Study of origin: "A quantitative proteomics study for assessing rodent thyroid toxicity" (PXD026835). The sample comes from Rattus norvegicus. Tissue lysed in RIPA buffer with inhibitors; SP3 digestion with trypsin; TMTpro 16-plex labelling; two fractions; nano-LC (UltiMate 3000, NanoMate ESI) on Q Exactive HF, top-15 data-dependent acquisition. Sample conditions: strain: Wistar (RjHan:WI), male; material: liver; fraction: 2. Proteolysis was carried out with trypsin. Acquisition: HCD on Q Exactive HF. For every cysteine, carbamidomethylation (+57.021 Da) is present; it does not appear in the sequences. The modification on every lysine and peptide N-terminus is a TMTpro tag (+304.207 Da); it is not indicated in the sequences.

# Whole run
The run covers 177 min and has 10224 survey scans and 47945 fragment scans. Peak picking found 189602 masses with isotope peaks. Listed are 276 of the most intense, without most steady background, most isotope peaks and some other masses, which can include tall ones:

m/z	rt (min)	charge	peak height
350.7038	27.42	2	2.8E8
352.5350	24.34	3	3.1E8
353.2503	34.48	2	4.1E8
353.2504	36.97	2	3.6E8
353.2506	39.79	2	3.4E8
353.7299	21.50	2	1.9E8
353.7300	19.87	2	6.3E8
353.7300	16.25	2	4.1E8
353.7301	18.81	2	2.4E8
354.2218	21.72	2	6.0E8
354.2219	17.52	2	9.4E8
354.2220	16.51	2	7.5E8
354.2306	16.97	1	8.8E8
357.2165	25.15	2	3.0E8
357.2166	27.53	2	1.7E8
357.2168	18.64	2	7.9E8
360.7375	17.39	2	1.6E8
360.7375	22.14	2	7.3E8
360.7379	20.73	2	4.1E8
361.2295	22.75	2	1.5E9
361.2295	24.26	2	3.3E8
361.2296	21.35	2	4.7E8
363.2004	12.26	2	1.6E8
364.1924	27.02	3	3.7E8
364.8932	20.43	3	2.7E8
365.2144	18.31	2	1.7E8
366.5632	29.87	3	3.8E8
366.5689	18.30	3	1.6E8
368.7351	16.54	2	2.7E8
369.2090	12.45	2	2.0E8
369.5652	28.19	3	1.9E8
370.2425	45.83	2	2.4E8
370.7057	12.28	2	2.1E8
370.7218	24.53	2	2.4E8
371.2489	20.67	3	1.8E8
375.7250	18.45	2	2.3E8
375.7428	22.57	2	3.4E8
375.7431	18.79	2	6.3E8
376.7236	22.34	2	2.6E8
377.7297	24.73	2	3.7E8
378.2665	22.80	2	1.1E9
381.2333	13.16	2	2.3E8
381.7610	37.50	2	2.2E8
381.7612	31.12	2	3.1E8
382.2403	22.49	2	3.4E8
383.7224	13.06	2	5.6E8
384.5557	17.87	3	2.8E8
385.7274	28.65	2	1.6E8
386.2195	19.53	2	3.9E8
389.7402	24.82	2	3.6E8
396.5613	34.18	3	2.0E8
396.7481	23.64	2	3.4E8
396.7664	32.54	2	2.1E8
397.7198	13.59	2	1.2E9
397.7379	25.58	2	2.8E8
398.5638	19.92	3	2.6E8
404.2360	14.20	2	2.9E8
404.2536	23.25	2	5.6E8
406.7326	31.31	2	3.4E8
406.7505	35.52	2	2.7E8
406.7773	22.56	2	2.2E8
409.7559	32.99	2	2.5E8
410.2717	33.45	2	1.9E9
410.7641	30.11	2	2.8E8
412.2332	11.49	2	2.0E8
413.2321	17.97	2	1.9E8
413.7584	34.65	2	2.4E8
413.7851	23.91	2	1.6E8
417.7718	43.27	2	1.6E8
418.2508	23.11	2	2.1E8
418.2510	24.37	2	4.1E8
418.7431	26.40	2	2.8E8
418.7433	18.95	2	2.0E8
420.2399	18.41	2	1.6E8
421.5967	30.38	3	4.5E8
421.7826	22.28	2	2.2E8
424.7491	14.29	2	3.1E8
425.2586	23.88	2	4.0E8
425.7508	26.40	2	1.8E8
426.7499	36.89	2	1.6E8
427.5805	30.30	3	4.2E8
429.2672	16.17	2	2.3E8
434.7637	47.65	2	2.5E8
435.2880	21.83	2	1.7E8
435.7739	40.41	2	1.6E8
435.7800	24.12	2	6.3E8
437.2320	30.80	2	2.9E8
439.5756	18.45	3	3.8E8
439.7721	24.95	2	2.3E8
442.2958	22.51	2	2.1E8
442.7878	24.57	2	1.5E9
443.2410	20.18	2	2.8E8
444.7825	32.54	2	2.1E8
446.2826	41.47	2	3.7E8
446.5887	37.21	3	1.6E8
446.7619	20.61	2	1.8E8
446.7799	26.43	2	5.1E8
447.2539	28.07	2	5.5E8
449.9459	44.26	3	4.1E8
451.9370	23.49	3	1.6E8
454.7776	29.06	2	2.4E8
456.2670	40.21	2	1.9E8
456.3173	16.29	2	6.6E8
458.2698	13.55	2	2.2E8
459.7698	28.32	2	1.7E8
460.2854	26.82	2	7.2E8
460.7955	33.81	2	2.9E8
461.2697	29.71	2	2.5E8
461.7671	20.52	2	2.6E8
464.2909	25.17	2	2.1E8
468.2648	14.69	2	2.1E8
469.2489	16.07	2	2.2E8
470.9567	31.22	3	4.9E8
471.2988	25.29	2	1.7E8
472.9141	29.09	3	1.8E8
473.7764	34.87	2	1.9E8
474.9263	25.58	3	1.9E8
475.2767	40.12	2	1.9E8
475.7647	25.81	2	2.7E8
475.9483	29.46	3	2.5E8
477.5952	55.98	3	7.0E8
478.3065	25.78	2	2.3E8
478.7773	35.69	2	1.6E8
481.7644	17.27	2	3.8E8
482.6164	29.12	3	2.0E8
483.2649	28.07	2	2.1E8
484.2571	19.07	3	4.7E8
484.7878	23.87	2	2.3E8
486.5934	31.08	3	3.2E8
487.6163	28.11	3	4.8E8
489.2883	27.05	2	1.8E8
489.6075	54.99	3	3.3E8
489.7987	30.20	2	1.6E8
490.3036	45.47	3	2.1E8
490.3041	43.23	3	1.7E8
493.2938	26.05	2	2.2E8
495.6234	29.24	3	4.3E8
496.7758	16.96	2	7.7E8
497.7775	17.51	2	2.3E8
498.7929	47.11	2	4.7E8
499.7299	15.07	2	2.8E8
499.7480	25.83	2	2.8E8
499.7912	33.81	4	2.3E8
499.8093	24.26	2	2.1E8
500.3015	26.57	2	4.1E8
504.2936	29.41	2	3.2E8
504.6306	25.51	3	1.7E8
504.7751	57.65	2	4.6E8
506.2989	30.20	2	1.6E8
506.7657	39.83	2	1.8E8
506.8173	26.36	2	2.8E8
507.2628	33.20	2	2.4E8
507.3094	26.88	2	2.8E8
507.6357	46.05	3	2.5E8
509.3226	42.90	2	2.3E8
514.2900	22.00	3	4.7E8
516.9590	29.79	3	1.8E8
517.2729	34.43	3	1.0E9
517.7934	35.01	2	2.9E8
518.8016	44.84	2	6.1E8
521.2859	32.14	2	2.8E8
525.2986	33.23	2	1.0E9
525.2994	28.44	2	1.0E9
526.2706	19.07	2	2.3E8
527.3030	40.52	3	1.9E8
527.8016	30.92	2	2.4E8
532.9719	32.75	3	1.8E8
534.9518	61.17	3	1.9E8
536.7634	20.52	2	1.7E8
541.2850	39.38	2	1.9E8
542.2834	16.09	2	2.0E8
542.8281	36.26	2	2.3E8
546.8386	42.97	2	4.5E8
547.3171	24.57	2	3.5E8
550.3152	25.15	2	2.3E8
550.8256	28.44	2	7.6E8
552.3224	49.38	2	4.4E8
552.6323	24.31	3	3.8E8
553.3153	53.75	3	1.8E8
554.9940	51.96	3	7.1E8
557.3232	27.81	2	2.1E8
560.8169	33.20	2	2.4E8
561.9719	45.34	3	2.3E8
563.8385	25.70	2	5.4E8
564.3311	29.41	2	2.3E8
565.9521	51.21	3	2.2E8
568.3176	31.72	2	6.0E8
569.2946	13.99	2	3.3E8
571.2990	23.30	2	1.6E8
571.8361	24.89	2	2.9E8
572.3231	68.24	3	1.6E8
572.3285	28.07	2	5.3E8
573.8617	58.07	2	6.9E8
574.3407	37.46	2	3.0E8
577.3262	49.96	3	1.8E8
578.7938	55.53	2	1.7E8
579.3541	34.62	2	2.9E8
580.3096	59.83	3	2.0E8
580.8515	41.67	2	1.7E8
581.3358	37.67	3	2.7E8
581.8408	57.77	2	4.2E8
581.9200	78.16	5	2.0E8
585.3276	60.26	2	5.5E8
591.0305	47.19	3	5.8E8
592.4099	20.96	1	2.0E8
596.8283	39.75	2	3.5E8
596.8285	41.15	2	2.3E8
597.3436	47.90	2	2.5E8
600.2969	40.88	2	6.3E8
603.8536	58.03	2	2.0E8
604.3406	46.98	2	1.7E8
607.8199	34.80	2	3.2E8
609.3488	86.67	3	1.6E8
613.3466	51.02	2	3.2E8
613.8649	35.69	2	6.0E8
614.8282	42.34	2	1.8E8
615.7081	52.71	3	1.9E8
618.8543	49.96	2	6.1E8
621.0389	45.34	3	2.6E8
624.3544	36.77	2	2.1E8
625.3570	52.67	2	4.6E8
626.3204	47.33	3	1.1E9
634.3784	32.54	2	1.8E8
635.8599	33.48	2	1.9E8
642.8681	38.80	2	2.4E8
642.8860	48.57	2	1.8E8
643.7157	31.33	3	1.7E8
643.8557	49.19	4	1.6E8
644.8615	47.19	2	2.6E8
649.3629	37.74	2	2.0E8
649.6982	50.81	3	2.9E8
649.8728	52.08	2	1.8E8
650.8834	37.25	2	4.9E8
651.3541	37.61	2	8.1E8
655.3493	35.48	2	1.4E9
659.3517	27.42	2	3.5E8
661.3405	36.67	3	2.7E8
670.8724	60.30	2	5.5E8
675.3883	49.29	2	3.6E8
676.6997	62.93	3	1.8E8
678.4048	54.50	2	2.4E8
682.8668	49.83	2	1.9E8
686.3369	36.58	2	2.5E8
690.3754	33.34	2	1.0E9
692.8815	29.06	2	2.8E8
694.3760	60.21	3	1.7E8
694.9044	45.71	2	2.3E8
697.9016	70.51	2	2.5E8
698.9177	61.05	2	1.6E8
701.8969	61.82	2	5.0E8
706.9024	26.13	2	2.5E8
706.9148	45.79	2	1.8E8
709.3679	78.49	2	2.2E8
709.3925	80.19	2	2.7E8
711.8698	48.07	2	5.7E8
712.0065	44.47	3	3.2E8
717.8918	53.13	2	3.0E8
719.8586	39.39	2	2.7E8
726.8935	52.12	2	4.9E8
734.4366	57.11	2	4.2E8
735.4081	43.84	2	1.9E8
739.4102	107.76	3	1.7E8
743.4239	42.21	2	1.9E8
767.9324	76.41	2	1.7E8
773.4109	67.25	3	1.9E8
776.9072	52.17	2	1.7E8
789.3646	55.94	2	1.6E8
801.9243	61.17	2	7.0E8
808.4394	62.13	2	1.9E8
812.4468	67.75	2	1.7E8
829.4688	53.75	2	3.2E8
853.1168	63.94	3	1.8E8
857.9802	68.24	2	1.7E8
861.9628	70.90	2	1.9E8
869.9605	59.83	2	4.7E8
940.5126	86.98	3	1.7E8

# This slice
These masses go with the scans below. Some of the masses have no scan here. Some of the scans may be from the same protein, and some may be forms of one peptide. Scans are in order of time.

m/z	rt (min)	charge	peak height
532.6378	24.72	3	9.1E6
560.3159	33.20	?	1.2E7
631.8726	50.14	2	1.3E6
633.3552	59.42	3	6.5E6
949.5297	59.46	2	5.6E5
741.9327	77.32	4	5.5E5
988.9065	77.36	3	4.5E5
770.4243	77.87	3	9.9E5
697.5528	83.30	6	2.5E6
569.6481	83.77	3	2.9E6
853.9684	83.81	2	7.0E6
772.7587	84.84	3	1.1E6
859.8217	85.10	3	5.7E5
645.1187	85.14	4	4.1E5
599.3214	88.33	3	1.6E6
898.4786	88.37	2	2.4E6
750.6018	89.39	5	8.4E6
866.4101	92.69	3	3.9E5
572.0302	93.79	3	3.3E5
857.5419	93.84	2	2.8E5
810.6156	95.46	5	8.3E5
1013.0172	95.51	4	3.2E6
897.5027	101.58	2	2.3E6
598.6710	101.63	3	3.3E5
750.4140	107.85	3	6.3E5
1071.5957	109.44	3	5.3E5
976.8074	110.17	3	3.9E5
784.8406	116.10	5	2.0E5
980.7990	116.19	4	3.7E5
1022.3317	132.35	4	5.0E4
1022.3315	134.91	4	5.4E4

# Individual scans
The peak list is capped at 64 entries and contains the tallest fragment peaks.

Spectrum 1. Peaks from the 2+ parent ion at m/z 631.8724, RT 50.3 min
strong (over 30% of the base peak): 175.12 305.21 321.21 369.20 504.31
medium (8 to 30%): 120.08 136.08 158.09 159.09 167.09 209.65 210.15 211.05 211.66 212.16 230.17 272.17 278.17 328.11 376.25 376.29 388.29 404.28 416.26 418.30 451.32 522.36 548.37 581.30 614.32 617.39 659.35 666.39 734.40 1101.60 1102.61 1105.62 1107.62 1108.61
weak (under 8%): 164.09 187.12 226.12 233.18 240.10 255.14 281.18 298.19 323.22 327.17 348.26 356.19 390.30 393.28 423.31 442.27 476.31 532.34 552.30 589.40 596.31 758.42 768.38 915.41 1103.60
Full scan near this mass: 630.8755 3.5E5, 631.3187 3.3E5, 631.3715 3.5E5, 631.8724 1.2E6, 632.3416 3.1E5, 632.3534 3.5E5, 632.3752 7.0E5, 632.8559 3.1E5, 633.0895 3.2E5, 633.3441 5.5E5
Fragment matches: no ion series assigned
Candidate peptides: unknown

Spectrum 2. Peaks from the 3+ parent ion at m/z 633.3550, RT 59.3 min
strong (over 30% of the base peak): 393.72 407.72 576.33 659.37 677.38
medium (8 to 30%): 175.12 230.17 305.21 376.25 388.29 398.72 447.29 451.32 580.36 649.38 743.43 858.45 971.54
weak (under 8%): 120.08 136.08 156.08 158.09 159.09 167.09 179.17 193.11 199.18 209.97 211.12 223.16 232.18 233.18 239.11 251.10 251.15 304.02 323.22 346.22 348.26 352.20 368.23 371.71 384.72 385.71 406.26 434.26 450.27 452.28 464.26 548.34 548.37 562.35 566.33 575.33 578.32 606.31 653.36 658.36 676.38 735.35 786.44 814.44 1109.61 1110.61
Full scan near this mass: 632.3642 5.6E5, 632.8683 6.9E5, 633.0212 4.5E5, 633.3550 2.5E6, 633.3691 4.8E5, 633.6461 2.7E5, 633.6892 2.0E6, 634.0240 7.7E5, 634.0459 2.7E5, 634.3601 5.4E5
Fragment matches: 451.32 y_1 +K, 580.36 y_2 +E, 743.43 y_3 +Y, 858.45 y_4 +D, 971.54 y_5 +I, 376.25 b_1 +A, 447.29 b_2 +A, 576.33 b_3 +E, 677.38 b_4 +T, 814.44 b_5 +H, 407.72 b_5(2+), 464.26 b_6(2+) +L, 578.32 b_8(2+) +ID, 562.35 y_2-H2O, 653.36 y_8-NH3(2+), 659.37 b_4-H2O, 398.72 b_5-H2O(2+), 348.26 a_1, 548.34 a_3, 649.38 a_4, 786.44 a_5, 211.12 TH-CO internal, 223.16 HL-CO internal, 239.11 TH internal, 251.15 HL internal, 352.20 THL internal, 136.08 Imm-Y, 305.21 cleaved tag
Candidate peptides:
1. AAETHLIDYEK (confidence 99%)
From: Ectonucleoside triphosphate diphosphohydrolase 5 (Entpd5, Q6P6S9)

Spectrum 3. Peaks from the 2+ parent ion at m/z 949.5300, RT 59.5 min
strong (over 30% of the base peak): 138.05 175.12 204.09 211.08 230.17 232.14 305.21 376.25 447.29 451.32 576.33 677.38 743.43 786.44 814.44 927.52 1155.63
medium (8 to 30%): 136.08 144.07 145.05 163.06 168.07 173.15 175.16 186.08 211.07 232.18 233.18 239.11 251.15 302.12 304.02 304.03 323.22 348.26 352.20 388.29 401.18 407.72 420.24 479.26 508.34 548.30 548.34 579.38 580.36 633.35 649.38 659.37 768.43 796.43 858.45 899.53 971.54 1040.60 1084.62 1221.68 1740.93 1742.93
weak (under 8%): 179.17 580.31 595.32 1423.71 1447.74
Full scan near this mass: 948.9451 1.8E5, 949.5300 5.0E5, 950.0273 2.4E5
The same neutral mass as scan 2, at another charge and at about the same time. The peaks in common include scan 2's b_4, b_5, b_5(2+), y_1, y_2, y_3, y_4 and y_5.
Fragment matches: 451.32 y_1 +K, 580.36 y_2 +E, 743.43 y_3 +Y, 858.45 y_4 +D, 971.54 y_5 +I, 1084.62 y_6 +L, 1221.68 y_7 +H, 376.25 b_1 +A, 447.29 b_2 +A, 576.33 b_3 +E, 677.38 b_4 +T, 814.44 b_5 +H, 407.72 b_5(2+), 927.52 b_6 +L, 1040.60 b_7 +I, 1155.63 b_8 +D, 1447.74 b_10 +YE, 659.37 b_4-H2O, 796.43 b_5-H2O, 348.26 a_1, 548.34 a_3, 649.38 a_4, 786.44 a_5, 899.53 a_6, 239.11 TH internal, 251.15 HL internal, 352.20 THL internal, 479.26 HLID internal, 136.08 Imm-Y, 305.21 cleaved tag
Candidate peptides:
1. AAETHLIDYEK (confidence 99%)
From: Ectonucleoside triphosphate diphosphohydrolase 5 (Entpd5, Q6P6S9)

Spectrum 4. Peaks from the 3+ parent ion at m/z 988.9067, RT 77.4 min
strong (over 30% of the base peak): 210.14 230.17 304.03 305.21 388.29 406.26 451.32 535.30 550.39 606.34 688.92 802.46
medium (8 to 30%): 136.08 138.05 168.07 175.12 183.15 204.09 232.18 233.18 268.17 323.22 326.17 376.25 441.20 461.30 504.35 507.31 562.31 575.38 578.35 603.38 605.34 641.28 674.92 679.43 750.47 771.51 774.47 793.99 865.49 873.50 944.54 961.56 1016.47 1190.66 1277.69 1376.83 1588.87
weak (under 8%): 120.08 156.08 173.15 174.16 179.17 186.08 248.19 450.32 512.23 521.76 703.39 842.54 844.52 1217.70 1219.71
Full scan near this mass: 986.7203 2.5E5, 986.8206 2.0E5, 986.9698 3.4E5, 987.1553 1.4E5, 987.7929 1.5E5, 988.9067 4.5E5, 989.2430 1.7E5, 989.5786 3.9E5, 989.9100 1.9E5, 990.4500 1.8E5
Fragment matches: 451.32 y_1 +K, 550.39 y_2 +V, 679.43 y_3 +E, 750.47 y_4 +A, 865.49 y_5 +D, 1190.66 y_8 +PLD, 1277.69 y_9 +S, 1588.87 y_12 +PLT, 406.26 b_1 +T, 535.30 b_2 +E, 606.34 b_3 +A, 703.39 b_4 +P, 802.46 b_5 +V, 873.50 b_6 +A, 944.54 b_7 +A, 1376.83 b_8 +K, 688.92 b_8(2+), 793.99 b_10(2+) +PL, 844.52 b_11(2+) +T, 507.31 a_2, 578.35 a_3, 774.47 a_5, 268.17 APV internal, 326.17 PLD internal, 441.20 PLDD internal, 504.35 AK internal, 512.23 PLDDA internal, 575.38 AAK internal, 641.28 PLDDAE internal, 771.51 PVAAK internal, 305.21 cleaved tag
Candidate peptides:
1. TEAPVAAKPLTSPLDDAEVK (confidence 99%)
From: Vesicle-associated membrane protein-associated protein B (Vapb, Q9Z269)

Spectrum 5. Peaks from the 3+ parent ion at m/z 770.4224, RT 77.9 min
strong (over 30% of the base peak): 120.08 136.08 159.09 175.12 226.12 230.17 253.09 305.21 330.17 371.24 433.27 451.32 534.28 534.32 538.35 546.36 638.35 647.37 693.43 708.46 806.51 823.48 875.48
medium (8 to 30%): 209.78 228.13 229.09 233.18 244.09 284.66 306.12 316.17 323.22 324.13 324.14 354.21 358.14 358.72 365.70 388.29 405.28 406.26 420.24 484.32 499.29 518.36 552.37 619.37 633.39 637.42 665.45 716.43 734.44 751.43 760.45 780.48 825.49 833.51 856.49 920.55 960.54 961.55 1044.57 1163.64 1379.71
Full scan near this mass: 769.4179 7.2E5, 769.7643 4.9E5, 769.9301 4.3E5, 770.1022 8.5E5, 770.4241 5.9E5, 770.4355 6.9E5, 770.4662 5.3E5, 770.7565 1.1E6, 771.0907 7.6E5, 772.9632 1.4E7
Fragment matches: 451.32 y_1 +K, 538.35 y_2 +S, 637.42 y_3 +V, 708.46 y_4 +A, 823.48 y_5 +D, 960.54 y_6 +H, 433.27 b_1 +Q, 546.36 b_2 +L, 693.43 b_3 +F, 806.51 b_4 +I, 920.55 b_5 +N, 1163.64 b_7 +NE, 405.28 a_1, 518.36 a_2, 228.13 IN internal, 229.09 NN internal, 244.09 NE internal, 253.09 HD internal, 324.13 HDA internal, 324.14 WH internal, 358.14 NNE internal, 120.08 Imm-F, 159.09 Imm-W, 305.21 cleaved tag, 961.55 y_6 13C
Candidate peptides:
1. QLFINNEWHDAVSK (confidence 50%)
2. QIFINNEWHDAVSK (confidence 50%)
The I/L forms fit the peaks equally well.
From: Aldehyde dehydrogenase, mitochondrial (Aldh2, P11884) (or a close relative)

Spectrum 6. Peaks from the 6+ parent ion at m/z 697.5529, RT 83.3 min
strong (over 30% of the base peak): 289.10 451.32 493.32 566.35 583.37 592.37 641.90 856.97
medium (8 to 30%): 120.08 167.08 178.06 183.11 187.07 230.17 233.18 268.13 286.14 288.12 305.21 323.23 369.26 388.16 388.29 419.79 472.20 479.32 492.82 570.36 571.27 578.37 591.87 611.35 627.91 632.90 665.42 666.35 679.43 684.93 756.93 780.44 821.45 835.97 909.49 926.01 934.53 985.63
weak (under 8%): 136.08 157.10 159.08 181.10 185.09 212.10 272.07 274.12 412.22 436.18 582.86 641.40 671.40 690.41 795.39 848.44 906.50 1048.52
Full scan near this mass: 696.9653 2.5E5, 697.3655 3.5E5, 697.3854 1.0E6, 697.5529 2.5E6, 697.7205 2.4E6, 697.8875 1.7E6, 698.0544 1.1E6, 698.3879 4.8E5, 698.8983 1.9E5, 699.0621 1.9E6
Fragment matches: 451.32 y_1 +K, 566.35 y_2 +D, 665.42 y_3 +V, 780.44 y_4 +D, 909.49 y_5 +E, 671.40 y_6(2+) +K, 756.93 y_8(2+) +GN, 821.45 y_9(2+) +E, 856.97 y_10(2+) +A, 906.50 y_11(2+) +V, 369.26 b_1(2+) +K, 419.79 b_2(2+) +T, 985.63 b_3 +F, 493.32 b_3(2+), 592.37 b_5(2+) +PT, 641.90 b_6(2+) +V, 934.53 b_12(2+), 583.37 b_5-H2O(2+), 632.90 b_6-H2O(2+), 690.41 b_7-NH3(2+), 926.01 b_12-NH3(2+), 157.10 PS-CO internal, 159.08 TG internal, 167.08 PS-H2O internal, 185.09 PS internal, 187.07 GE internal, 212.10 NP internal, 268.13 PST-H2O internal, 274.12 IC internal, 286.14 PST internal, 288.12 TGE internal, 289.10 CQ internal, 388.16 CQV internal, 412.22 PTVN internal, 472.20 PSTGE internal, 571.27 PSTGEV internal, 120.08 Imm-F, 305.21 cleaved tag
Candidate peptides:
1. KTFPTVNPSTGEVICQVAEGNKEDVDK selected as M+1 (confidence 98%)
From: Aldehyde dehydrogenase, mitochondrial (Aldh2, P11884)

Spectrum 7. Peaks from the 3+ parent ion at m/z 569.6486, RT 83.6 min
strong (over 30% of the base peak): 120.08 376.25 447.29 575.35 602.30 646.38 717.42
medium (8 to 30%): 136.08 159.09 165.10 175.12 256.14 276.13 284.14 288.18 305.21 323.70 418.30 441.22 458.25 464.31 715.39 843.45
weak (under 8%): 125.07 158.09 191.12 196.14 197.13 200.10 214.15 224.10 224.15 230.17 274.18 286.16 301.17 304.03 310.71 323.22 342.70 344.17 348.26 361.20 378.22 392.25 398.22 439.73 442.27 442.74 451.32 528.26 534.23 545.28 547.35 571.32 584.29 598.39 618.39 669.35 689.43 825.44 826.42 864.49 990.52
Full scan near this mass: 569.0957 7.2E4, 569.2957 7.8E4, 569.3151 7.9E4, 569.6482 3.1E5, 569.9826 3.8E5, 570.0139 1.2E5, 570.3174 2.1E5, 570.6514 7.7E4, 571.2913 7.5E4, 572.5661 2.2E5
Fragment matches: 175.12 y_1 +R, 361.20 y_2 +W, 458.25 y_3 +P, 545.28 y_4 +S, 602.30 y_5 +G, 715.39 y_6 +L, 843.45 y_7 +Q, 990.52 y_8 +F, 376.25 b_1 +A, 447.29 b_2 +A, 575.35 b_3 +Q, 646.38 b_4 +A, 717.42 b_5 +A, 864.49 b_6 +F, 158.09 y_1-NH3, 344.17 y_2-NH3, 441.22 y_3-NH3, 528.26 y_4-NH3, 584.29 y_5-H2O, 825.44 y_7-H2O, 826.42 y_7-NH3, 348.26 a_1, 547.35 a_3, 618.39 a_4, 689.43 a_5, 200.10 AQ internal, 256.14 PW-CO internal, 276.13 FQ internal, 284.14 PW internal, 120.08 Imm-F, 159.09 Imm-W, 305.21 cleaved tag
Candidate peptides:
1. AAQAAFQLGSPWR (confidence 99%)
From: Aldehyde dehydrogenase, mitochondrial (Aldh2, P11884)

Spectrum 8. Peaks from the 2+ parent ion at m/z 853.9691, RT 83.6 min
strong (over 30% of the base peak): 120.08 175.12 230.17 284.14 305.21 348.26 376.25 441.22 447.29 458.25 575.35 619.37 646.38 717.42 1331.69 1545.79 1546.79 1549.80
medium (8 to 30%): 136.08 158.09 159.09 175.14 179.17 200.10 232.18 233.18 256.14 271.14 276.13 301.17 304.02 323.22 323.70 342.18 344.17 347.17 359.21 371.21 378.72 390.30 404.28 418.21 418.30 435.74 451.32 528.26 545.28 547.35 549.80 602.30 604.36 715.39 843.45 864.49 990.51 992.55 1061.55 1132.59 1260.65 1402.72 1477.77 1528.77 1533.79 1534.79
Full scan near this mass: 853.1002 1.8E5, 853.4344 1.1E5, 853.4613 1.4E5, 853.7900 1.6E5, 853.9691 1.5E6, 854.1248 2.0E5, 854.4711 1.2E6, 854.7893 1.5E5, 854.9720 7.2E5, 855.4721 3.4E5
The same neutral mass as scan 7, at another charge and at about the same time. Shared peaks include that scan's b_6, y_1, y_3, y_4, y_5, y_6, y_7 and y_8.
Fragment matches: 175.12 y_1 +R, 458.25 y_3 +PW, 545.28 y_4 +S, 602.30 y_5 +G, 715.39 y_6 +L, 843.45 y_7 +Q, 990.51 y_8 +F, 1061.55 y_9 +A, 1132.59 y_10 +A, 1260.65 y_11 +Q, 1331.69 y_12 +A, 376.25 b_1 +A, 447.29 b_2 +A, 575.35 b_3 +Q, 646.38 b_4 +A, 717.42 b_5 +A, 864.49 b_6 +F, 992.55 b_7 +Q, 158.09 y_1-NH3, 344.17 y_2-NH3, 441.22 y_3-NH3, 528.26 y_4-NH3, 348.26 a_1, 547.35 a_3, 200.10 AQ internal, 256.14 PW-CO internal, 271.14 AQA internal, 276.13 FQ internal, 284.14 PW internal, 342.18 AQAA internal, 347.17 AFQ internal, 418.21 QAAF internal, 120.08 Imm-F, 159.09 Imm-W, 305.21 cleaved tag
Candidate peptides:
1. AAQAAFQLGSPWR (confidence 99%)
From: Aldehyde dehydrogenase, mitochondrial (Aldh2, P11884)

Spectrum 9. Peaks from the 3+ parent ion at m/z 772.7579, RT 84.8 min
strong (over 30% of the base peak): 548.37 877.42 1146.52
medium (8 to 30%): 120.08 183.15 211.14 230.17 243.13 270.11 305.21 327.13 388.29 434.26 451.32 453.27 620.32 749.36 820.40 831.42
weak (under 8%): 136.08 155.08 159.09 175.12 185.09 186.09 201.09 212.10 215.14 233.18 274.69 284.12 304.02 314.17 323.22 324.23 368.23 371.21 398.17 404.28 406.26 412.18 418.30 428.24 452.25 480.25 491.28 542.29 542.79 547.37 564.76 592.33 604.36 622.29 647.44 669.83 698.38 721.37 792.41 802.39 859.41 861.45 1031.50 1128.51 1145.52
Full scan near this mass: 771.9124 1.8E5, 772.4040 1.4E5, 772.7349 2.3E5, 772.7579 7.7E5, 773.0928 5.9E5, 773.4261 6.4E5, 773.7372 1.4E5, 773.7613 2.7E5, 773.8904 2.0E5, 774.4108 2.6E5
Fragment matches: 451.32 y_1 +K, 548.37 y_2 +P, 274.69 y_2(2+), 647.44 y_3 +V, 324.23 y_3(2+), 434.26 b_1 +E, 491.28 b_2 +G, 620.32 b_3 +E, 749.36 b_4 +E, 820.40 b_5 +A, 877.42 b_6 +G, 1031.50 b_8 +PG, 1146.52 b_9 +D, 802.39 b_5-H2O, 859.41 b_6-H2O, 1128.51 b_9-H2O, 406.26 a_1, 592.33 a_3, 721.37 a_4, 792.41 a_5, 155.08 GP internal, 183.15 PL-CO internal, 201.09 EA internal, 211.14 PL internal, 212.10 GPG internal, 215.14 LE-CO internal, 243.13 LE internal, 270.11 PGD internal, 314.17 LEA internal, 327.13 GPGD internal, 453.27 PLLE internal, 480.25 PGDPL internal, 305.21 cleaved tag
Candidate peptides:
1. EGEEAGPGDPLLEAVPK (confidence 99%)
From: Hsp90 co-chaperone Cdc37 (Cdc37, Q63692)

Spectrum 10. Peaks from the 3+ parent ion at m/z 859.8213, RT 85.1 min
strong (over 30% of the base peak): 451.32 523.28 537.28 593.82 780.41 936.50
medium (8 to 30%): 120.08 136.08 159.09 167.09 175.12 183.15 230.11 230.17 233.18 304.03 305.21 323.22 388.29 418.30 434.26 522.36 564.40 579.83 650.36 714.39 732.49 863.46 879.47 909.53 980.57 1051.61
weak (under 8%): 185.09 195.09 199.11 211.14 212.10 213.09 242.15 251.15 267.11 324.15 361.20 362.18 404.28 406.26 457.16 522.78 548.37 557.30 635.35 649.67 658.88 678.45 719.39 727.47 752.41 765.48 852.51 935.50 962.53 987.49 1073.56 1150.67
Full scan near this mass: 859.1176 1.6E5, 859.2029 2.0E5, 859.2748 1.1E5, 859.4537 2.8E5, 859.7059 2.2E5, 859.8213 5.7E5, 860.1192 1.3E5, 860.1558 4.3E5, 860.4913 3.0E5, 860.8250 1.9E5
Fragment matches: 451.32 y_1 +K, 564.40 y_2 +L, 678.45 y_3 +N, 765.48 y_4 +S, 852.51 y_5 +S, 909.53 y_6 +G, 980.57 y_7 +A, 1051.61 y_8 +A, 1150.67 y_9 +V, 406.26 b_1 +T, 780.41 b_5, 879.47 b_6 +V, 936.50 b_7 +G, 1073.56 b_8 +H, 537.28 b_8(2+), 593.82 b_9(2+) +L, 650.36 b_10(2+) +I, 714.39 b_11(2+) +Q, 752.41 a_5, 167.09 GH-CO internal, 195.09 GH internal, 242.15 IQ internal, 251.15 HL internal, 305.21 cleaved tag
Candidate peptides:
1. TGSTEVGHLIQVAAGSSNLK (confidence 99%)
From: Aldehyde dehydrogenase, mitochondrial (Aldh2, P11884)

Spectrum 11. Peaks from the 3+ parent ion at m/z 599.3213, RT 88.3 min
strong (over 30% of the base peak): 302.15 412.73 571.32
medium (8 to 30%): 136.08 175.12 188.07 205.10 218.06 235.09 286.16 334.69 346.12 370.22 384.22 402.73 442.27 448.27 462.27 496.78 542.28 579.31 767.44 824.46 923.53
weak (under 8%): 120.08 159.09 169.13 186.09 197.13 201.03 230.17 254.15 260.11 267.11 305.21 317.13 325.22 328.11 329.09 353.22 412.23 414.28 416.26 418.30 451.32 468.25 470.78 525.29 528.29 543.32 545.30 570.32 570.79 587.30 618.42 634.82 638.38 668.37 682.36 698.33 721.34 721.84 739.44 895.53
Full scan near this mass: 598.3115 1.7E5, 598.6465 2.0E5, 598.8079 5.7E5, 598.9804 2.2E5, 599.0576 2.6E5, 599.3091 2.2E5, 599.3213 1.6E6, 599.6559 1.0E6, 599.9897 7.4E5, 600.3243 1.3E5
Fragment matches: 205.10 y_1 +W, 302.15 y_2 +P, 442.27 b_1 +H, 571.32 b_2 +E, 286.16 b_2(2+), 668.37 b_3 +P, 334.69 b_3(2+), 767.44 b_4 +V, 384.22 b_4(2+), 824.46 b_5 +G, 412.73 b_5(2+), 923.53 b_6 +V, 462.27 b_6(2+), 542.28 b_7(2+) +C, 570.79 b_8(2+) +G, 634.82 b_9(2+) +Q, 682.36 b_10-H2O(2+), 414.28 a_1, 543.32 a_2, 739.44 a_4, 895.53 a_6, 169.13 PV-CO internal, 186.09 GQ internal, 197.13 PV internal, 218.06 CG internal, 254.15 PVG internal, 260.11 VC internal, 317.13 GVC internal, 346.12 CGQ internal, 353.22 PVGV internal, 159.09 Imm-W, 305.21 cleaved tag
Candidate peptides:
1. HEPVGVCGQIIPW (confidence 99%)
From: Aldehyde dehydrogenase, mitochondrial (Aldh2, P11884) (or a close relative)

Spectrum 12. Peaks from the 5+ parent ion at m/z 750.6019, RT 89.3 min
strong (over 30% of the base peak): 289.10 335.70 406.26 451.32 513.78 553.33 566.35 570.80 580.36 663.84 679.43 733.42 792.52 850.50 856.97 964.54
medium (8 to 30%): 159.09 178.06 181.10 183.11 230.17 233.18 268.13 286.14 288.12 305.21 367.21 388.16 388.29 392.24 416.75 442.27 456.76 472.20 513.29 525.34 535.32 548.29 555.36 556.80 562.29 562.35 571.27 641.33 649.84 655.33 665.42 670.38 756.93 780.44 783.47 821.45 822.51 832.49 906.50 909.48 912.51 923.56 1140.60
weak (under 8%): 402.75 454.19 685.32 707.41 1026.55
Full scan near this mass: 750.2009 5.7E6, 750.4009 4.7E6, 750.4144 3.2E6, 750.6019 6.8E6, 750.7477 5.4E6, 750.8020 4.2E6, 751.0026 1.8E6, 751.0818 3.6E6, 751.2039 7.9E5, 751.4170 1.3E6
Fragment matches: 451.32 y_1 +K, 566.35 y_2 +D, 665.42 y_3 +V, 780.44 y_4 +D, 909.48 y_5 +E, 756.93 y_8(2+) +GNK, 821.45 y_9(2+) +E, 856.97 y_10(2+) +A, 906.50 y_11(2+) +V, 406.26 b_1 +T, 553.33 b_2 +F, 850.50 b_5 +PTV, 964.54 b_6 +N, 535.32 b_2-H2O, 733.42 b_4-H2O, 832.49 b_5-H2O, 525.34 a_2, 822.51 a_5, 268.13 PST-H2O internal, 286.14 PST internal, 288.12 TGE internal, 388.16 CQV internal, 472.20 PSTGE internal, 571.27 PSTGEV internal, 305.21 cleaved tag
Candidate peptides:
1. TFPTVNPSTGEVICQVAEGNKEDVDK selected as M+2 (confidence 99%)
From: Aldehyde dehydrogenase, mitochondrial (Aldh2, P11884)

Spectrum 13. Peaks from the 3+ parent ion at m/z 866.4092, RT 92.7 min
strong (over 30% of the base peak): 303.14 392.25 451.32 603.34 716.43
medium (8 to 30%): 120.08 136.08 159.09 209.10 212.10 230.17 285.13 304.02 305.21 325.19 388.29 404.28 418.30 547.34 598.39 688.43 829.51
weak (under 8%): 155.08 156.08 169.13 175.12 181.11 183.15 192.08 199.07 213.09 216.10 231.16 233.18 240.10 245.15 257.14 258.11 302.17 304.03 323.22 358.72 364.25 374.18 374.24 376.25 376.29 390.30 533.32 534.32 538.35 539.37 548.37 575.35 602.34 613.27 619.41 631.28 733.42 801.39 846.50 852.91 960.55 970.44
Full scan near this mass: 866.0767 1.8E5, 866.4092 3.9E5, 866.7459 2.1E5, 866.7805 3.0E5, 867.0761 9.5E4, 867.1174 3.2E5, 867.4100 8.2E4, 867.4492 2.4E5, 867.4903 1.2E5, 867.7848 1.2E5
Fragment matches: 303.14 y_2 +HF, 374.18 y_3 +A, 631.28 y_5 +EQ, 801.39 y_7 +AV, 392.25 b_1 +S, 603.34 b_3 +PN, 716.43 b_4 +I, 829.51 b_5 +I, 960.55 b_6 +M, 285.13 y_2-H2O, 613.27 y_5-H2O, 970.44 y_8-NH3, 364.25 a_1, 575.35 a_3, 688.43 a_4, 181.11 AH-CO internal, 209.10 AH internal, 212.10 PN internal, 240.10 EQ-H2O internal, 258.11 EQ internal, 325.19 PNI internal, 120.08 Imm-F, 159.09 Imm-W, 305.21 cleaved tag
Candidate peptides:
1. SPNIIMSDADM(ox)DWAVEQAHF (confidence 75%)
2. SPNIIM(ox)SDADMDWAVEQAHF (confidence 15%)
The peaks do not settle the modification site.
From: Aldehyde dehydrogenase, mitochondrial (Aldh2, P11884)

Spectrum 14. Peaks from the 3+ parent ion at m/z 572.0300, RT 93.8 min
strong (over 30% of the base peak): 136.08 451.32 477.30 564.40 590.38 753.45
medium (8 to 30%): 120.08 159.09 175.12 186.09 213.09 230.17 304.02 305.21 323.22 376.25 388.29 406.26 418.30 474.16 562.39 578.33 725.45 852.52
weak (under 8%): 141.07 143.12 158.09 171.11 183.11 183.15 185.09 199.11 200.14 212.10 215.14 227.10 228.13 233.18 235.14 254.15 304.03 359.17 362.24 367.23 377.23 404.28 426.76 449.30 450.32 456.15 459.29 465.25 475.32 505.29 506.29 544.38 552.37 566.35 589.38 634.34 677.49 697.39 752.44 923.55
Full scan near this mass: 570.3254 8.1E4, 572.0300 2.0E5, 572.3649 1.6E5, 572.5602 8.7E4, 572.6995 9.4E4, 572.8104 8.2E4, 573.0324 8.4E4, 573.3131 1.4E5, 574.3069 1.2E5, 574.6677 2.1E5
Fragment matches: 451.32 y_1 +K, 564.40 y_2 +I, 677.49 y_3 +L, 406.26 b_1 +T, 477.30 b_2 +A, 590.38 b_3 +L, 753.45 b_4 +Y, 852.52 b_5 +V, 923.55 b_6 +A, 459.29 b_2-H2O, 449.30 a_2, 562.39 a_3, 725.45 a_4, 143.12 VA-CO internal, 158.09 AN-CO internal, 171.11 VA internal, 186.09 AN internal, 200.14 NL-CO internal, 228.13 NL internal, 136.08 Imm-Y, 305.21 cleaved tag
Candidate peptides:
1. TALYVANLIK (confidence 99%)
From: Aldehyde dehydrogenase, mitochondrial (Aldh2, P11884)

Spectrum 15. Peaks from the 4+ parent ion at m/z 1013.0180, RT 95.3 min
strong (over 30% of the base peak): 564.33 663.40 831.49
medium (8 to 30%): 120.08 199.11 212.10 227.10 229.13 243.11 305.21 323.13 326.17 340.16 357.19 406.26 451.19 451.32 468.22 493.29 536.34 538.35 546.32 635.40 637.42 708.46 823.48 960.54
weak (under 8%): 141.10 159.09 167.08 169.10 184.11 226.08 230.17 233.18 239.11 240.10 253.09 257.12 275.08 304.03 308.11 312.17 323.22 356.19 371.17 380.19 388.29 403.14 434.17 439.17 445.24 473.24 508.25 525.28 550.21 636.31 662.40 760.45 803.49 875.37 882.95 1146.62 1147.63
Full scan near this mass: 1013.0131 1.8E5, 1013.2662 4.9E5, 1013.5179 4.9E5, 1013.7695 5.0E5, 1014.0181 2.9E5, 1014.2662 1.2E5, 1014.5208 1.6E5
Fragment matches: 451.32 y_1 +K, 538.35 y_2 +S, 637.42 y_3 +V, 708.46 y_4 +A, 823.48 y_5 +D, 960.54 y_6 +H, 1146.62 y_7 +W, 406.26 b_1 +T, 493.29 b_2 +S, 564.33 b_3 +A, 663.40 b_4 +V, 760.45 b_5 +P, 831.49 b_6 +A, 546.32 b_3-H2O, 536.34 a_3, 635.40 a_4, 803.49 a_6, 141.10 PA-CO internal, 169.10 PA internal, 184.11 PN-CO internal, 199.11 PE-CO internal, 212.10 PN internal, 227.10 PE internal, 229.13 QQ-CO internal, 243.11 NQ internal, 253.09 HD internal, 257.12 QQ internal, 275.08 CN internal, 308.11 FC internal, 326.17 PEV internal, 340.16 PNQ internal, 356.19 NQI internal, 371.17 NQQ internal, 380.19 PAPN internal, 403.14 CNQ internal, 439.17 WHD internal, 468.22 PNQQ internal, 473.24 PEVF internal, 508.25 PAPNQ internal, 550.21 FCNQ internal, 636.31 PAPNQQ internal, 120.08 Imm-F, 159.09 Imm-W, 305.21 cleaved tag, 1147.63 y_7 13C
Candidate peptides:
1. TSAVPAPNQQPEVFCNQIFINNEWHDAVSK (confidence 90%)
From: Aldehyde dehydrogenase, mitochondrial (Aldh2, P11884)

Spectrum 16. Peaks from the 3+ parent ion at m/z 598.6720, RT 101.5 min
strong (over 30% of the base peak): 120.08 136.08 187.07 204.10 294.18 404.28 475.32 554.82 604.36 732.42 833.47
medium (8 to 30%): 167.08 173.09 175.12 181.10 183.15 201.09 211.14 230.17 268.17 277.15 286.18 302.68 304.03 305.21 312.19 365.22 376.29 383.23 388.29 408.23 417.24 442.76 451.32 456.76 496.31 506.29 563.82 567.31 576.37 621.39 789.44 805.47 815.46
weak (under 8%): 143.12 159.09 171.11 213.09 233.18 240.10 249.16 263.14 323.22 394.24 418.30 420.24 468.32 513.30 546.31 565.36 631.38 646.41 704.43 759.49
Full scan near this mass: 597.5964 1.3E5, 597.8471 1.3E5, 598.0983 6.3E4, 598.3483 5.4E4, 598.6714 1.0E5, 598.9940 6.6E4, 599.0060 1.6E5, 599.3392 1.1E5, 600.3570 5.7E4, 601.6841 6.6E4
Fragment matches: 204.10 y_2 +AN, 404.28 b_1 +V, 475.32 b_2 +A, 604.36 b_3 +E, 732.42 b_4 +Q, 833.47 b_5 +T, 187.07 y_2-NH3, 815.46 b_5-H2O, 376.29 a_1, 576.37 a_3, 704.43 a_4, 805.47 a_5, 143.12 VA-CO internal, 171.11 VA internal, 173.09 TA internal, 183.15 PL-CO internal, 201.09 AE internal, 211.14 PL internal, 249.16 LY-CO internal, 263.14 YV internal, 268.17 LTA-H2O internal, 277.15 LY internal, 286.18 LTA internal, 294.18 TPL-H2O internal, 312.19 TPL internal, 383.23 PLTA internal, 496.31 PLTAL internal, 136.08 Imm-Y, 305.21 cleaved tag
Candidate peptides:
1. VAEQTPLTALYVAN (confidence 85%)
From: Aldehyde dehydrogenase, mitochondrial (Aldh2, P11884)

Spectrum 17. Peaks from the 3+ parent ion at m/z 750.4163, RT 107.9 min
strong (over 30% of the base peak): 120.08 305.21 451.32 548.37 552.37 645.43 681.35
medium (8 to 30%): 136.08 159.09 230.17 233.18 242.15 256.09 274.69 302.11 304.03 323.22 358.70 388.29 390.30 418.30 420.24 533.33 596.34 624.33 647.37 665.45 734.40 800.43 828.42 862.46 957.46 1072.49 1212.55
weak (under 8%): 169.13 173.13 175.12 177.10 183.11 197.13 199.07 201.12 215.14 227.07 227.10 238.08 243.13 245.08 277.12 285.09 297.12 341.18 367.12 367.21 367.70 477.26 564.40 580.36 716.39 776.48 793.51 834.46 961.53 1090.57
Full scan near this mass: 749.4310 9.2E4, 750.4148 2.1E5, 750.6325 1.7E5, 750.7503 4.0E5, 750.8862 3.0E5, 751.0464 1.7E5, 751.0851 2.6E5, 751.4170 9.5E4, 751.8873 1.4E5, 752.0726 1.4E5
Fragment matches: 451.32 y_1 +K, 552.37 y_2 +T, 665.45 y_3 +L, 793.51 y_4 +Q, 420.24 b_1 +D, 477.26 b_2 +G, 624.33 b_3 +F, 681.35 b_4 +G, 828.42 b_5 +F, 957.46 b_6 +E, 1072.49 b_7 +D, 776.48 y_4-NH3, 1212.55 b_9-H2O, 596.34 a_3, 800.43 a_5, 197.13 TL-H2O internal, 215.14 TL internal, 227.07 ED-H2O internal, 242.15 LQ internal, 245.08 ED internal, 277.12 FE internal, 120.08 Imm-F, 305.21 cleaved tag
Candidate peptides:
1. DGFGFEDGTLLQLTK (confidence 99%)
From: Ectonucleoside triphosphate diphosphohydrolase 5 (Entpd5, Q6P6S9)

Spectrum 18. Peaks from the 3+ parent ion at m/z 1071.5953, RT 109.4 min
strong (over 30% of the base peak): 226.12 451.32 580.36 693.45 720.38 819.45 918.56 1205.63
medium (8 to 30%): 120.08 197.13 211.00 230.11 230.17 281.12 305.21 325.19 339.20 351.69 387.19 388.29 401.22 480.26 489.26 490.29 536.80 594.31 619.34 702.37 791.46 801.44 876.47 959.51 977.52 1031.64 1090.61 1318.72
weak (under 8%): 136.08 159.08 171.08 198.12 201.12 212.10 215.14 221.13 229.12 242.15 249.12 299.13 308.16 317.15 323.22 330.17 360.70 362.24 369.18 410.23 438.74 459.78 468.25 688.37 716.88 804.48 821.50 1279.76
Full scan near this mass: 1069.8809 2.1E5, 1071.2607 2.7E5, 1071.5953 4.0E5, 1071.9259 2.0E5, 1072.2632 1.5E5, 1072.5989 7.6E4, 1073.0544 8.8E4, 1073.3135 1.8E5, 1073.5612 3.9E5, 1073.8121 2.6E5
Fragment matches: 451.32 y_1 +K, 580.36 y_2 +E, 693.45 y_3 +L, 821.50 y_4 +Q, 918.56 y_5 +P, 459.78 y_5(2+), 1031.64 y_6 +L, 1279.76 y_8 +TF, 362.24 b_1 +G, 490.29 b_2 +Q, 619.34 b_3 +E, 720.38 b_4 +T, 819.45 b_5 +V, 876.47 b_6 +G, 977.52 b_7 +T, 1090.61 b_8 +L, 1205.63 b_9 +D, 1318.72 b_10 +L, 804.48 y_4-NH3, 702.37 b_4-H2O, 801.44 b_5-H2O, 959.51 b_7-H2O, 791.46 a_5, 159.08 GT internal, 197.13 TL-H2O internal, 198.12 PQ-CO internal, 201.12 TV internal, 212.10 TQ-H2O internal, 215.14 TL internal, 221.13 TF-CO internal, 226.12 PQ internal, 229.12 LD internal, 230.11 TQ internal, 242.15 QI internal, 249.12 TF internal, 299.13 STQ-H2O internal, 317.15 STQ internal, 330.17 ETV internal, 339.20 LPQ internal, 387.19 ETVG internal, 468.25 PQLE internal, 120.08 Imm-F, 305.21 cleaved tag
Candidate peptides:
1. GQETVGTLDLGGASTQITFLPQLEK selected as M+1 (confidence 99%)
From: Ectonucleoside triphosphate diphosphohydrolase 5 (Entpd5, Q6P6S9)

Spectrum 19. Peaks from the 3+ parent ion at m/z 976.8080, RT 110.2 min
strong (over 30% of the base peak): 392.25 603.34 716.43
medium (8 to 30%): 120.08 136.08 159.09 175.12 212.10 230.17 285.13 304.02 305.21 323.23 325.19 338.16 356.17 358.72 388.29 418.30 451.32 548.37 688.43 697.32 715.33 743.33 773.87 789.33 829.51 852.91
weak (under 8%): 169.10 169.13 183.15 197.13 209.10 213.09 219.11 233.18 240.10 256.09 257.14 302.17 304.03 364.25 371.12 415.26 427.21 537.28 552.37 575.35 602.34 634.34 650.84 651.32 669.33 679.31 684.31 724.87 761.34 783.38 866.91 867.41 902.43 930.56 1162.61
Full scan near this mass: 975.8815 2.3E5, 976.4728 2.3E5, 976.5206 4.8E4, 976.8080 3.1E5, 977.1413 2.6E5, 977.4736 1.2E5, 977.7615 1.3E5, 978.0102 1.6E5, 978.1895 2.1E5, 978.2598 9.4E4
Fragment matches: 634.34 y_5, 392.25 b_1 +S, 603.34 b_3 +PN, 716.43 b_4 +I, 829.51 b_5 +I, 1162.61 b_8 +MSD, 651.32 y_11-NH3(2+), 364.25 a_1, 575.35 a_3, 688.43 a_4, 209.10 AH internal, 212.10 PN internal, 219.11 FA internal, 257.14 HF-CO internal, 285.13 HF internal, 325.19 PNI internal, 356.17 AHF internal, 427.21 AHFA internal, 120.08 Imm-F, 159.09 Imm-W, 305.21 cleaved tag
Candidate peptides:
1. SPNIIMSDADM(ox)DWAVEQAHFALF (confidence 60%)
2. SPNIIM(ox)SDADMDWAVEQAHFALF (confidence 5%)
The peaks do not settle the modification site.
From: Aldehyde dehydrogenase, mitochondrial (Aldh2, P11884), if the peptide is right

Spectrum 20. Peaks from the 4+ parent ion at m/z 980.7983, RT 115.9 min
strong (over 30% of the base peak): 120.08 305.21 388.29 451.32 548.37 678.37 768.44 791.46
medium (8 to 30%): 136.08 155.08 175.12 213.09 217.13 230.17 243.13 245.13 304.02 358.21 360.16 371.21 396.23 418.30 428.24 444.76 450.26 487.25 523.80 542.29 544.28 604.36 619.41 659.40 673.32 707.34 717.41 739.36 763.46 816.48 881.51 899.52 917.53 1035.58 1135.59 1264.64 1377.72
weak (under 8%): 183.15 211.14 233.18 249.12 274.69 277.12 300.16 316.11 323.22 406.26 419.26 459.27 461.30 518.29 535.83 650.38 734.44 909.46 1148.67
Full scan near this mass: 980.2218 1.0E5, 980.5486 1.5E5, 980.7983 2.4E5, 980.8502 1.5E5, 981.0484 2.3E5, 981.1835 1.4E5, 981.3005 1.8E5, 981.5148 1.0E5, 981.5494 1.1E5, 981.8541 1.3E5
Fragment matches: 451.32 y_1 +K, 548.37 y_2 +P, 274.69 y_2(2+), 396.23 y_4(2+) +DQ, 406.26 b_1 +T, 678.37 b_4 +SGQ, 791.46 b_5 +L, 1035.58 b_7 +PF, 1148.67 b_8 +L, 659.40 y_3-NH3, 650.38 a_4, 763.46 a_5, 300.16 LEG internal, 316.11 EGE internal, 358.21 LPF internal, 487.25 PFLE internal, 544.28 PFLEG internal, 619.41 SVK internal, 673.32 PFLEGE internal, 734.44 DSVK internal, 120.08 Imm-F, 305.21 cleaved tag
Candidate peptides:
1. TSGQLPFLEGEIFDSVKPGLSAFVDQPK selected as M+1 (confidence 85%)
From: Ectonucleoside triphosphate diphosphohydrolase 5 (Entpd5, Q6P6S9)

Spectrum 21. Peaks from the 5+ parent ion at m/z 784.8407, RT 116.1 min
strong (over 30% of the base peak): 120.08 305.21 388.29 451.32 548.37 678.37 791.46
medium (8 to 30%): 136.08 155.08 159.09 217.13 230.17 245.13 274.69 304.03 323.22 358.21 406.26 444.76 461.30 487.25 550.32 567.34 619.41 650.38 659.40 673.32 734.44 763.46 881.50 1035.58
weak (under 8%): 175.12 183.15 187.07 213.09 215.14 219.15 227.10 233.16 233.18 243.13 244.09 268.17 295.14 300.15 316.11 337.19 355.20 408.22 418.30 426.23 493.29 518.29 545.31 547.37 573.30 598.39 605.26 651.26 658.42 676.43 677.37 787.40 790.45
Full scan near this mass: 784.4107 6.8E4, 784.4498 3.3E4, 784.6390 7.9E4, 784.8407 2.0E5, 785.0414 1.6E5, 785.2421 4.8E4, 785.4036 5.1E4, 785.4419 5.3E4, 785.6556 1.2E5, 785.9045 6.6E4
Fragment matches: 451.32 y_1 +K, 548.37 y_2 +P, 274.69 y_2(2+), 676.43 y_3 +Q, 406.26 b_1 +T, 493.29 b_2 +S, 550.32 b_3 +G, 678.37 b_4 +Q, 791.46 b_5 +L, 1035.58 b_7 +PF, 658.42 y_3-H2O, 659.40 y_3-NH3, 650.38 a_4, 763.46 a_5, 155.08 PG internal, 187.07 EG internal, 215.14 LE-CO internal, 217.13 PF-CO internal, 243.13 LE internal, 244.09 DQ internal, 245.13 PF internal, 268.17 PGL internal, 300.15 LEG internal, 316.11 EGE internal, 355.20 PGLS internal, 358.21 LPF internal, 426.23 PGLSA internal, 487.25 PFLE internal, 573.30 PGLSAF internal, 619.41 SVK internal, 673.32 PFLEGE internal, 734.44 DSVK internal, 120.08 Imm-F, 305.21 cleaved tag
Candidate peptides:
1. TSGQLPFLEGEIFDSVKPGLSAFVDQPK selected as M+1 (confidence 90%)
From: Ectonucleoside triphosphate diphosphohydrolase 5 (Entpd5, Q6P6S9)

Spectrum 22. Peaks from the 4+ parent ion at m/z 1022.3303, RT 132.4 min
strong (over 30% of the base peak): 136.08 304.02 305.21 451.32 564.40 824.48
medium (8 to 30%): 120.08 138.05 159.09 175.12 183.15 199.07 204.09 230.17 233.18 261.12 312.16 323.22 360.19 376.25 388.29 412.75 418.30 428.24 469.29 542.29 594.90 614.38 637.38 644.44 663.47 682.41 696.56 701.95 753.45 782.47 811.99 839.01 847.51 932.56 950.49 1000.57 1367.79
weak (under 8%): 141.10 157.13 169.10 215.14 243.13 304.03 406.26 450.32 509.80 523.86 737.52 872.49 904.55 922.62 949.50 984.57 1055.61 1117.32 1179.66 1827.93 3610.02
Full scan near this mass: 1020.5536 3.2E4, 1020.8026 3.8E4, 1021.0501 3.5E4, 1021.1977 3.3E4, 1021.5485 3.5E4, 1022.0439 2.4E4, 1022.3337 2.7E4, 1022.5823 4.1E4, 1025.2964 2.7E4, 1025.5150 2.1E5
Fragment matches: 451.32 y_1 +K, 564.40 y_2 +L, 663.47 y_3 +V, 406.26 b_1 +T, 682.41 b_3 +YL, 753.45 b_4 +A, 824.48 b_5 +A, 1179.66 b_16(2+), 360.19 PYV internal, 136.08 Imm-Y, 305.21 cleaved tag
Candidate peptides:
1. TYLAALETLDNGKPYVISYLVDLDM(ox)VLK (confidence 90%)
From: Aldehyde dehydrogenase, mitochondrial (Aldh2, P11884)

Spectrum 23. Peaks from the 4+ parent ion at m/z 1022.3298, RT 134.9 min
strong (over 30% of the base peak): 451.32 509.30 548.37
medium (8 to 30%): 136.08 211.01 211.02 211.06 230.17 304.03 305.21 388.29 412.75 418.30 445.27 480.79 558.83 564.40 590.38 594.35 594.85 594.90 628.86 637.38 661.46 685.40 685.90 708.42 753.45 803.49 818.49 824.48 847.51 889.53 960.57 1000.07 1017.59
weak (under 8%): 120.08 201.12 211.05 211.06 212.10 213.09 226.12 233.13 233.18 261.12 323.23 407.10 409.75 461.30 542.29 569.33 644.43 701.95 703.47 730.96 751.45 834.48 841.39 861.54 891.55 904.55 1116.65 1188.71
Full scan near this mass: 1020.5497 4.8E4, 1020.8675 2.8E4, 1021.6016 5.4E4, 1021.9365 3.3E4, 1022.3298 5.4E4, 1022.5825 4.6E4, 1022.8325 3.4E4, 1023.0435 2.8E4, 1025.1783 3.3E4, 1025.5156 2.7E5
The same precursor as scan 22, but 3 min later. The peaks in common include that scan's b_4, b_5, y_1 and y_2.
Fragment matches: 451.32 y_1 +K, 564.40 y_2 +L, 569.33 b_2 +TY, 753.45 b_4 +LA, 824.48 b_5 +A, 1000.07 b_13(2+), 861.54 y_5-CH4SO, 136.08 Imm-Y, 305.21 cleaved tag
Candidate peptides:
1. TYLAALETLDNGKPYVISYLVDLDM(ox)VLK (confidence 60%)
From: Aldehyde dehydrogenase, mitochondrial (Aldh2, P11884), if the peptide is right
Probable second peptide in the scan: TALLDAAGVASLLTTAEAVVTEIPK/3 at m/z 1021.60, with 548.37 y_2, 590.38 b_3, 661.46 y_3, 703.47 b_4, 818.49 b_5, 889.53 b_6, 891.55 y_5, 960.57 b_7, 1017.59 b_8, 1116.65 b_9

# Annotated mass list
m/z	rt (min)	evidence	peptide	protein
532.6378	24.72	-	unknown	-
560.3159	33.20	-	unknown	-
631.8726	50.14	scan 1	unknown	-
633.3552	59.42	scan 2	AAETHLIDYEK	Entpd5
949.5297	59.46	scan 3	AAETHLIDYEK	Entpd5
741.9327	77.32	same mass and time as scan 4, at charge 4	TEAPVAAKPLTSPLDDAEVK	Vapb
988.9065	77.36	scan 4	TEAPVAAKPLTSPLDDAEVK	Vapb
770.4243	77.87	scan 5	QLFINNEWHDAVSK (I or L uncertain)	Aldh2 (or a close relative)
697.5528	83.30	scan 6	KTFPTVNPSTGEVICQVAEGNKEDVDK selected as M+1	Aldh2
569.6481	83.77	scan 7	AAQAAFQLGSPWR	Aldh2
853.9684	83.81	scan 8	AAQAAFQLGSPWR	Aldh2
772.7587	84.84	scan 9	EGEEAGPGDPLLEAVPK	Cdc37
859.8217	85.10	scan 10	TGSTEVGHLIQVAAGSSNLK	Aldh2
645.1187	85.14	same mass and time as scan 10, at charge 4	TGSTEVGHLIQVAAGSSNLK	Aldh2
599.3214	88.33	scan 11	HEPVGVCGQIIPW	Aldh2 (or a close relative)
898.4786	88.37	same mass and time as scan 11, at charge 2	HEPVGVCGQIIPW	Aldh2 (or a close relative)
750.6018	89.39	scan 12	TFPTVNPSTGEVICQVAEGNKEDVDK selected as M+2	Aldh2
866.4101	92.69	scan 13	SPNIIMSDADM(ox)DWAVEQAHF (site uncertain)	Aldh2
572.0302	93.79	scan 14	TALYVANLIK	Aldh2
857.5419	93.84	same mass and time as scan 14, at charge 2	TALYVANLIK	Aldh2
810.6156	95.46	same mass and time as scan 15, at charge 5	TSAVPAPNQQPEVFCNQIFINNEWHDAVSK	Aldh2
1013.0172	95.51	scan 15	TSAVPAPNQQPEVFCNQIFINNEWHDAVSK	Aldh2
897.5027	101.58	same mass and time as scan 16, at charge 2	VAEQTPLTALYVAN	Aldh2
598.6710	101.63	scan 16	VAEQTPLTALYVAN	Aldh2
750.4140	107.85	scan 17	DGFGFEDGTLLQLTK	Entpd5
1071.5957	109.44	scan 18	GQETVGTLDLGGASTQITFLPQLEK selected as M+1	Entpd5
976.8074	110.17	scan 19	SPNIIMSDADM(ox)DWAVEQAHFALF (uncertain)	Aldh2, if the peptide is right
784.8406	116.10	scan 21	TSGQLPFLEGEIFDSVKPGLSAFVDQPK selected as M+1	Entpd5
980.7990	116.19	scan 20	TSGQLPFLEGEIFDSVKPGLSAFVDQPK selected as M+1	Entpd5
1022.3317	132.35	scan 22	TYLAALETLDNGKPYVISYLVDLDM(ox)VLK	Aldh2
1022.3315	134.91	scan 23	TYLAALETLDNGKPYVISYLVDLDM(ox)VLK (uncertain)	Aldh2, if the peptide is right

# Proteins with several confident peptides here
- Scans 2, 3, 17, 18, 20 and 21: 4 peptides of Ectonucleoside triphosphate diphosphohydrolase 5 (Entpd5, Q6P6S9). These scans cover residues 70-97, 190-214, 335-345 and 388-402 of its 427 residues.
- Scans 5, 6, 7, 8, 10, 11, 12, 13, 14, 15, 16 and 22: 11 peptides of Aldehyde dehydrogenase, mitochondrial (Aldh2, P11884). These scans cover residues 24-80, 84-96, 119-146, 175-187, 212-228, 263-282 and 292-311 of its 519 residues. 2 of the peptides could also come from a close relative. Scans 19 and 23 may belong here too.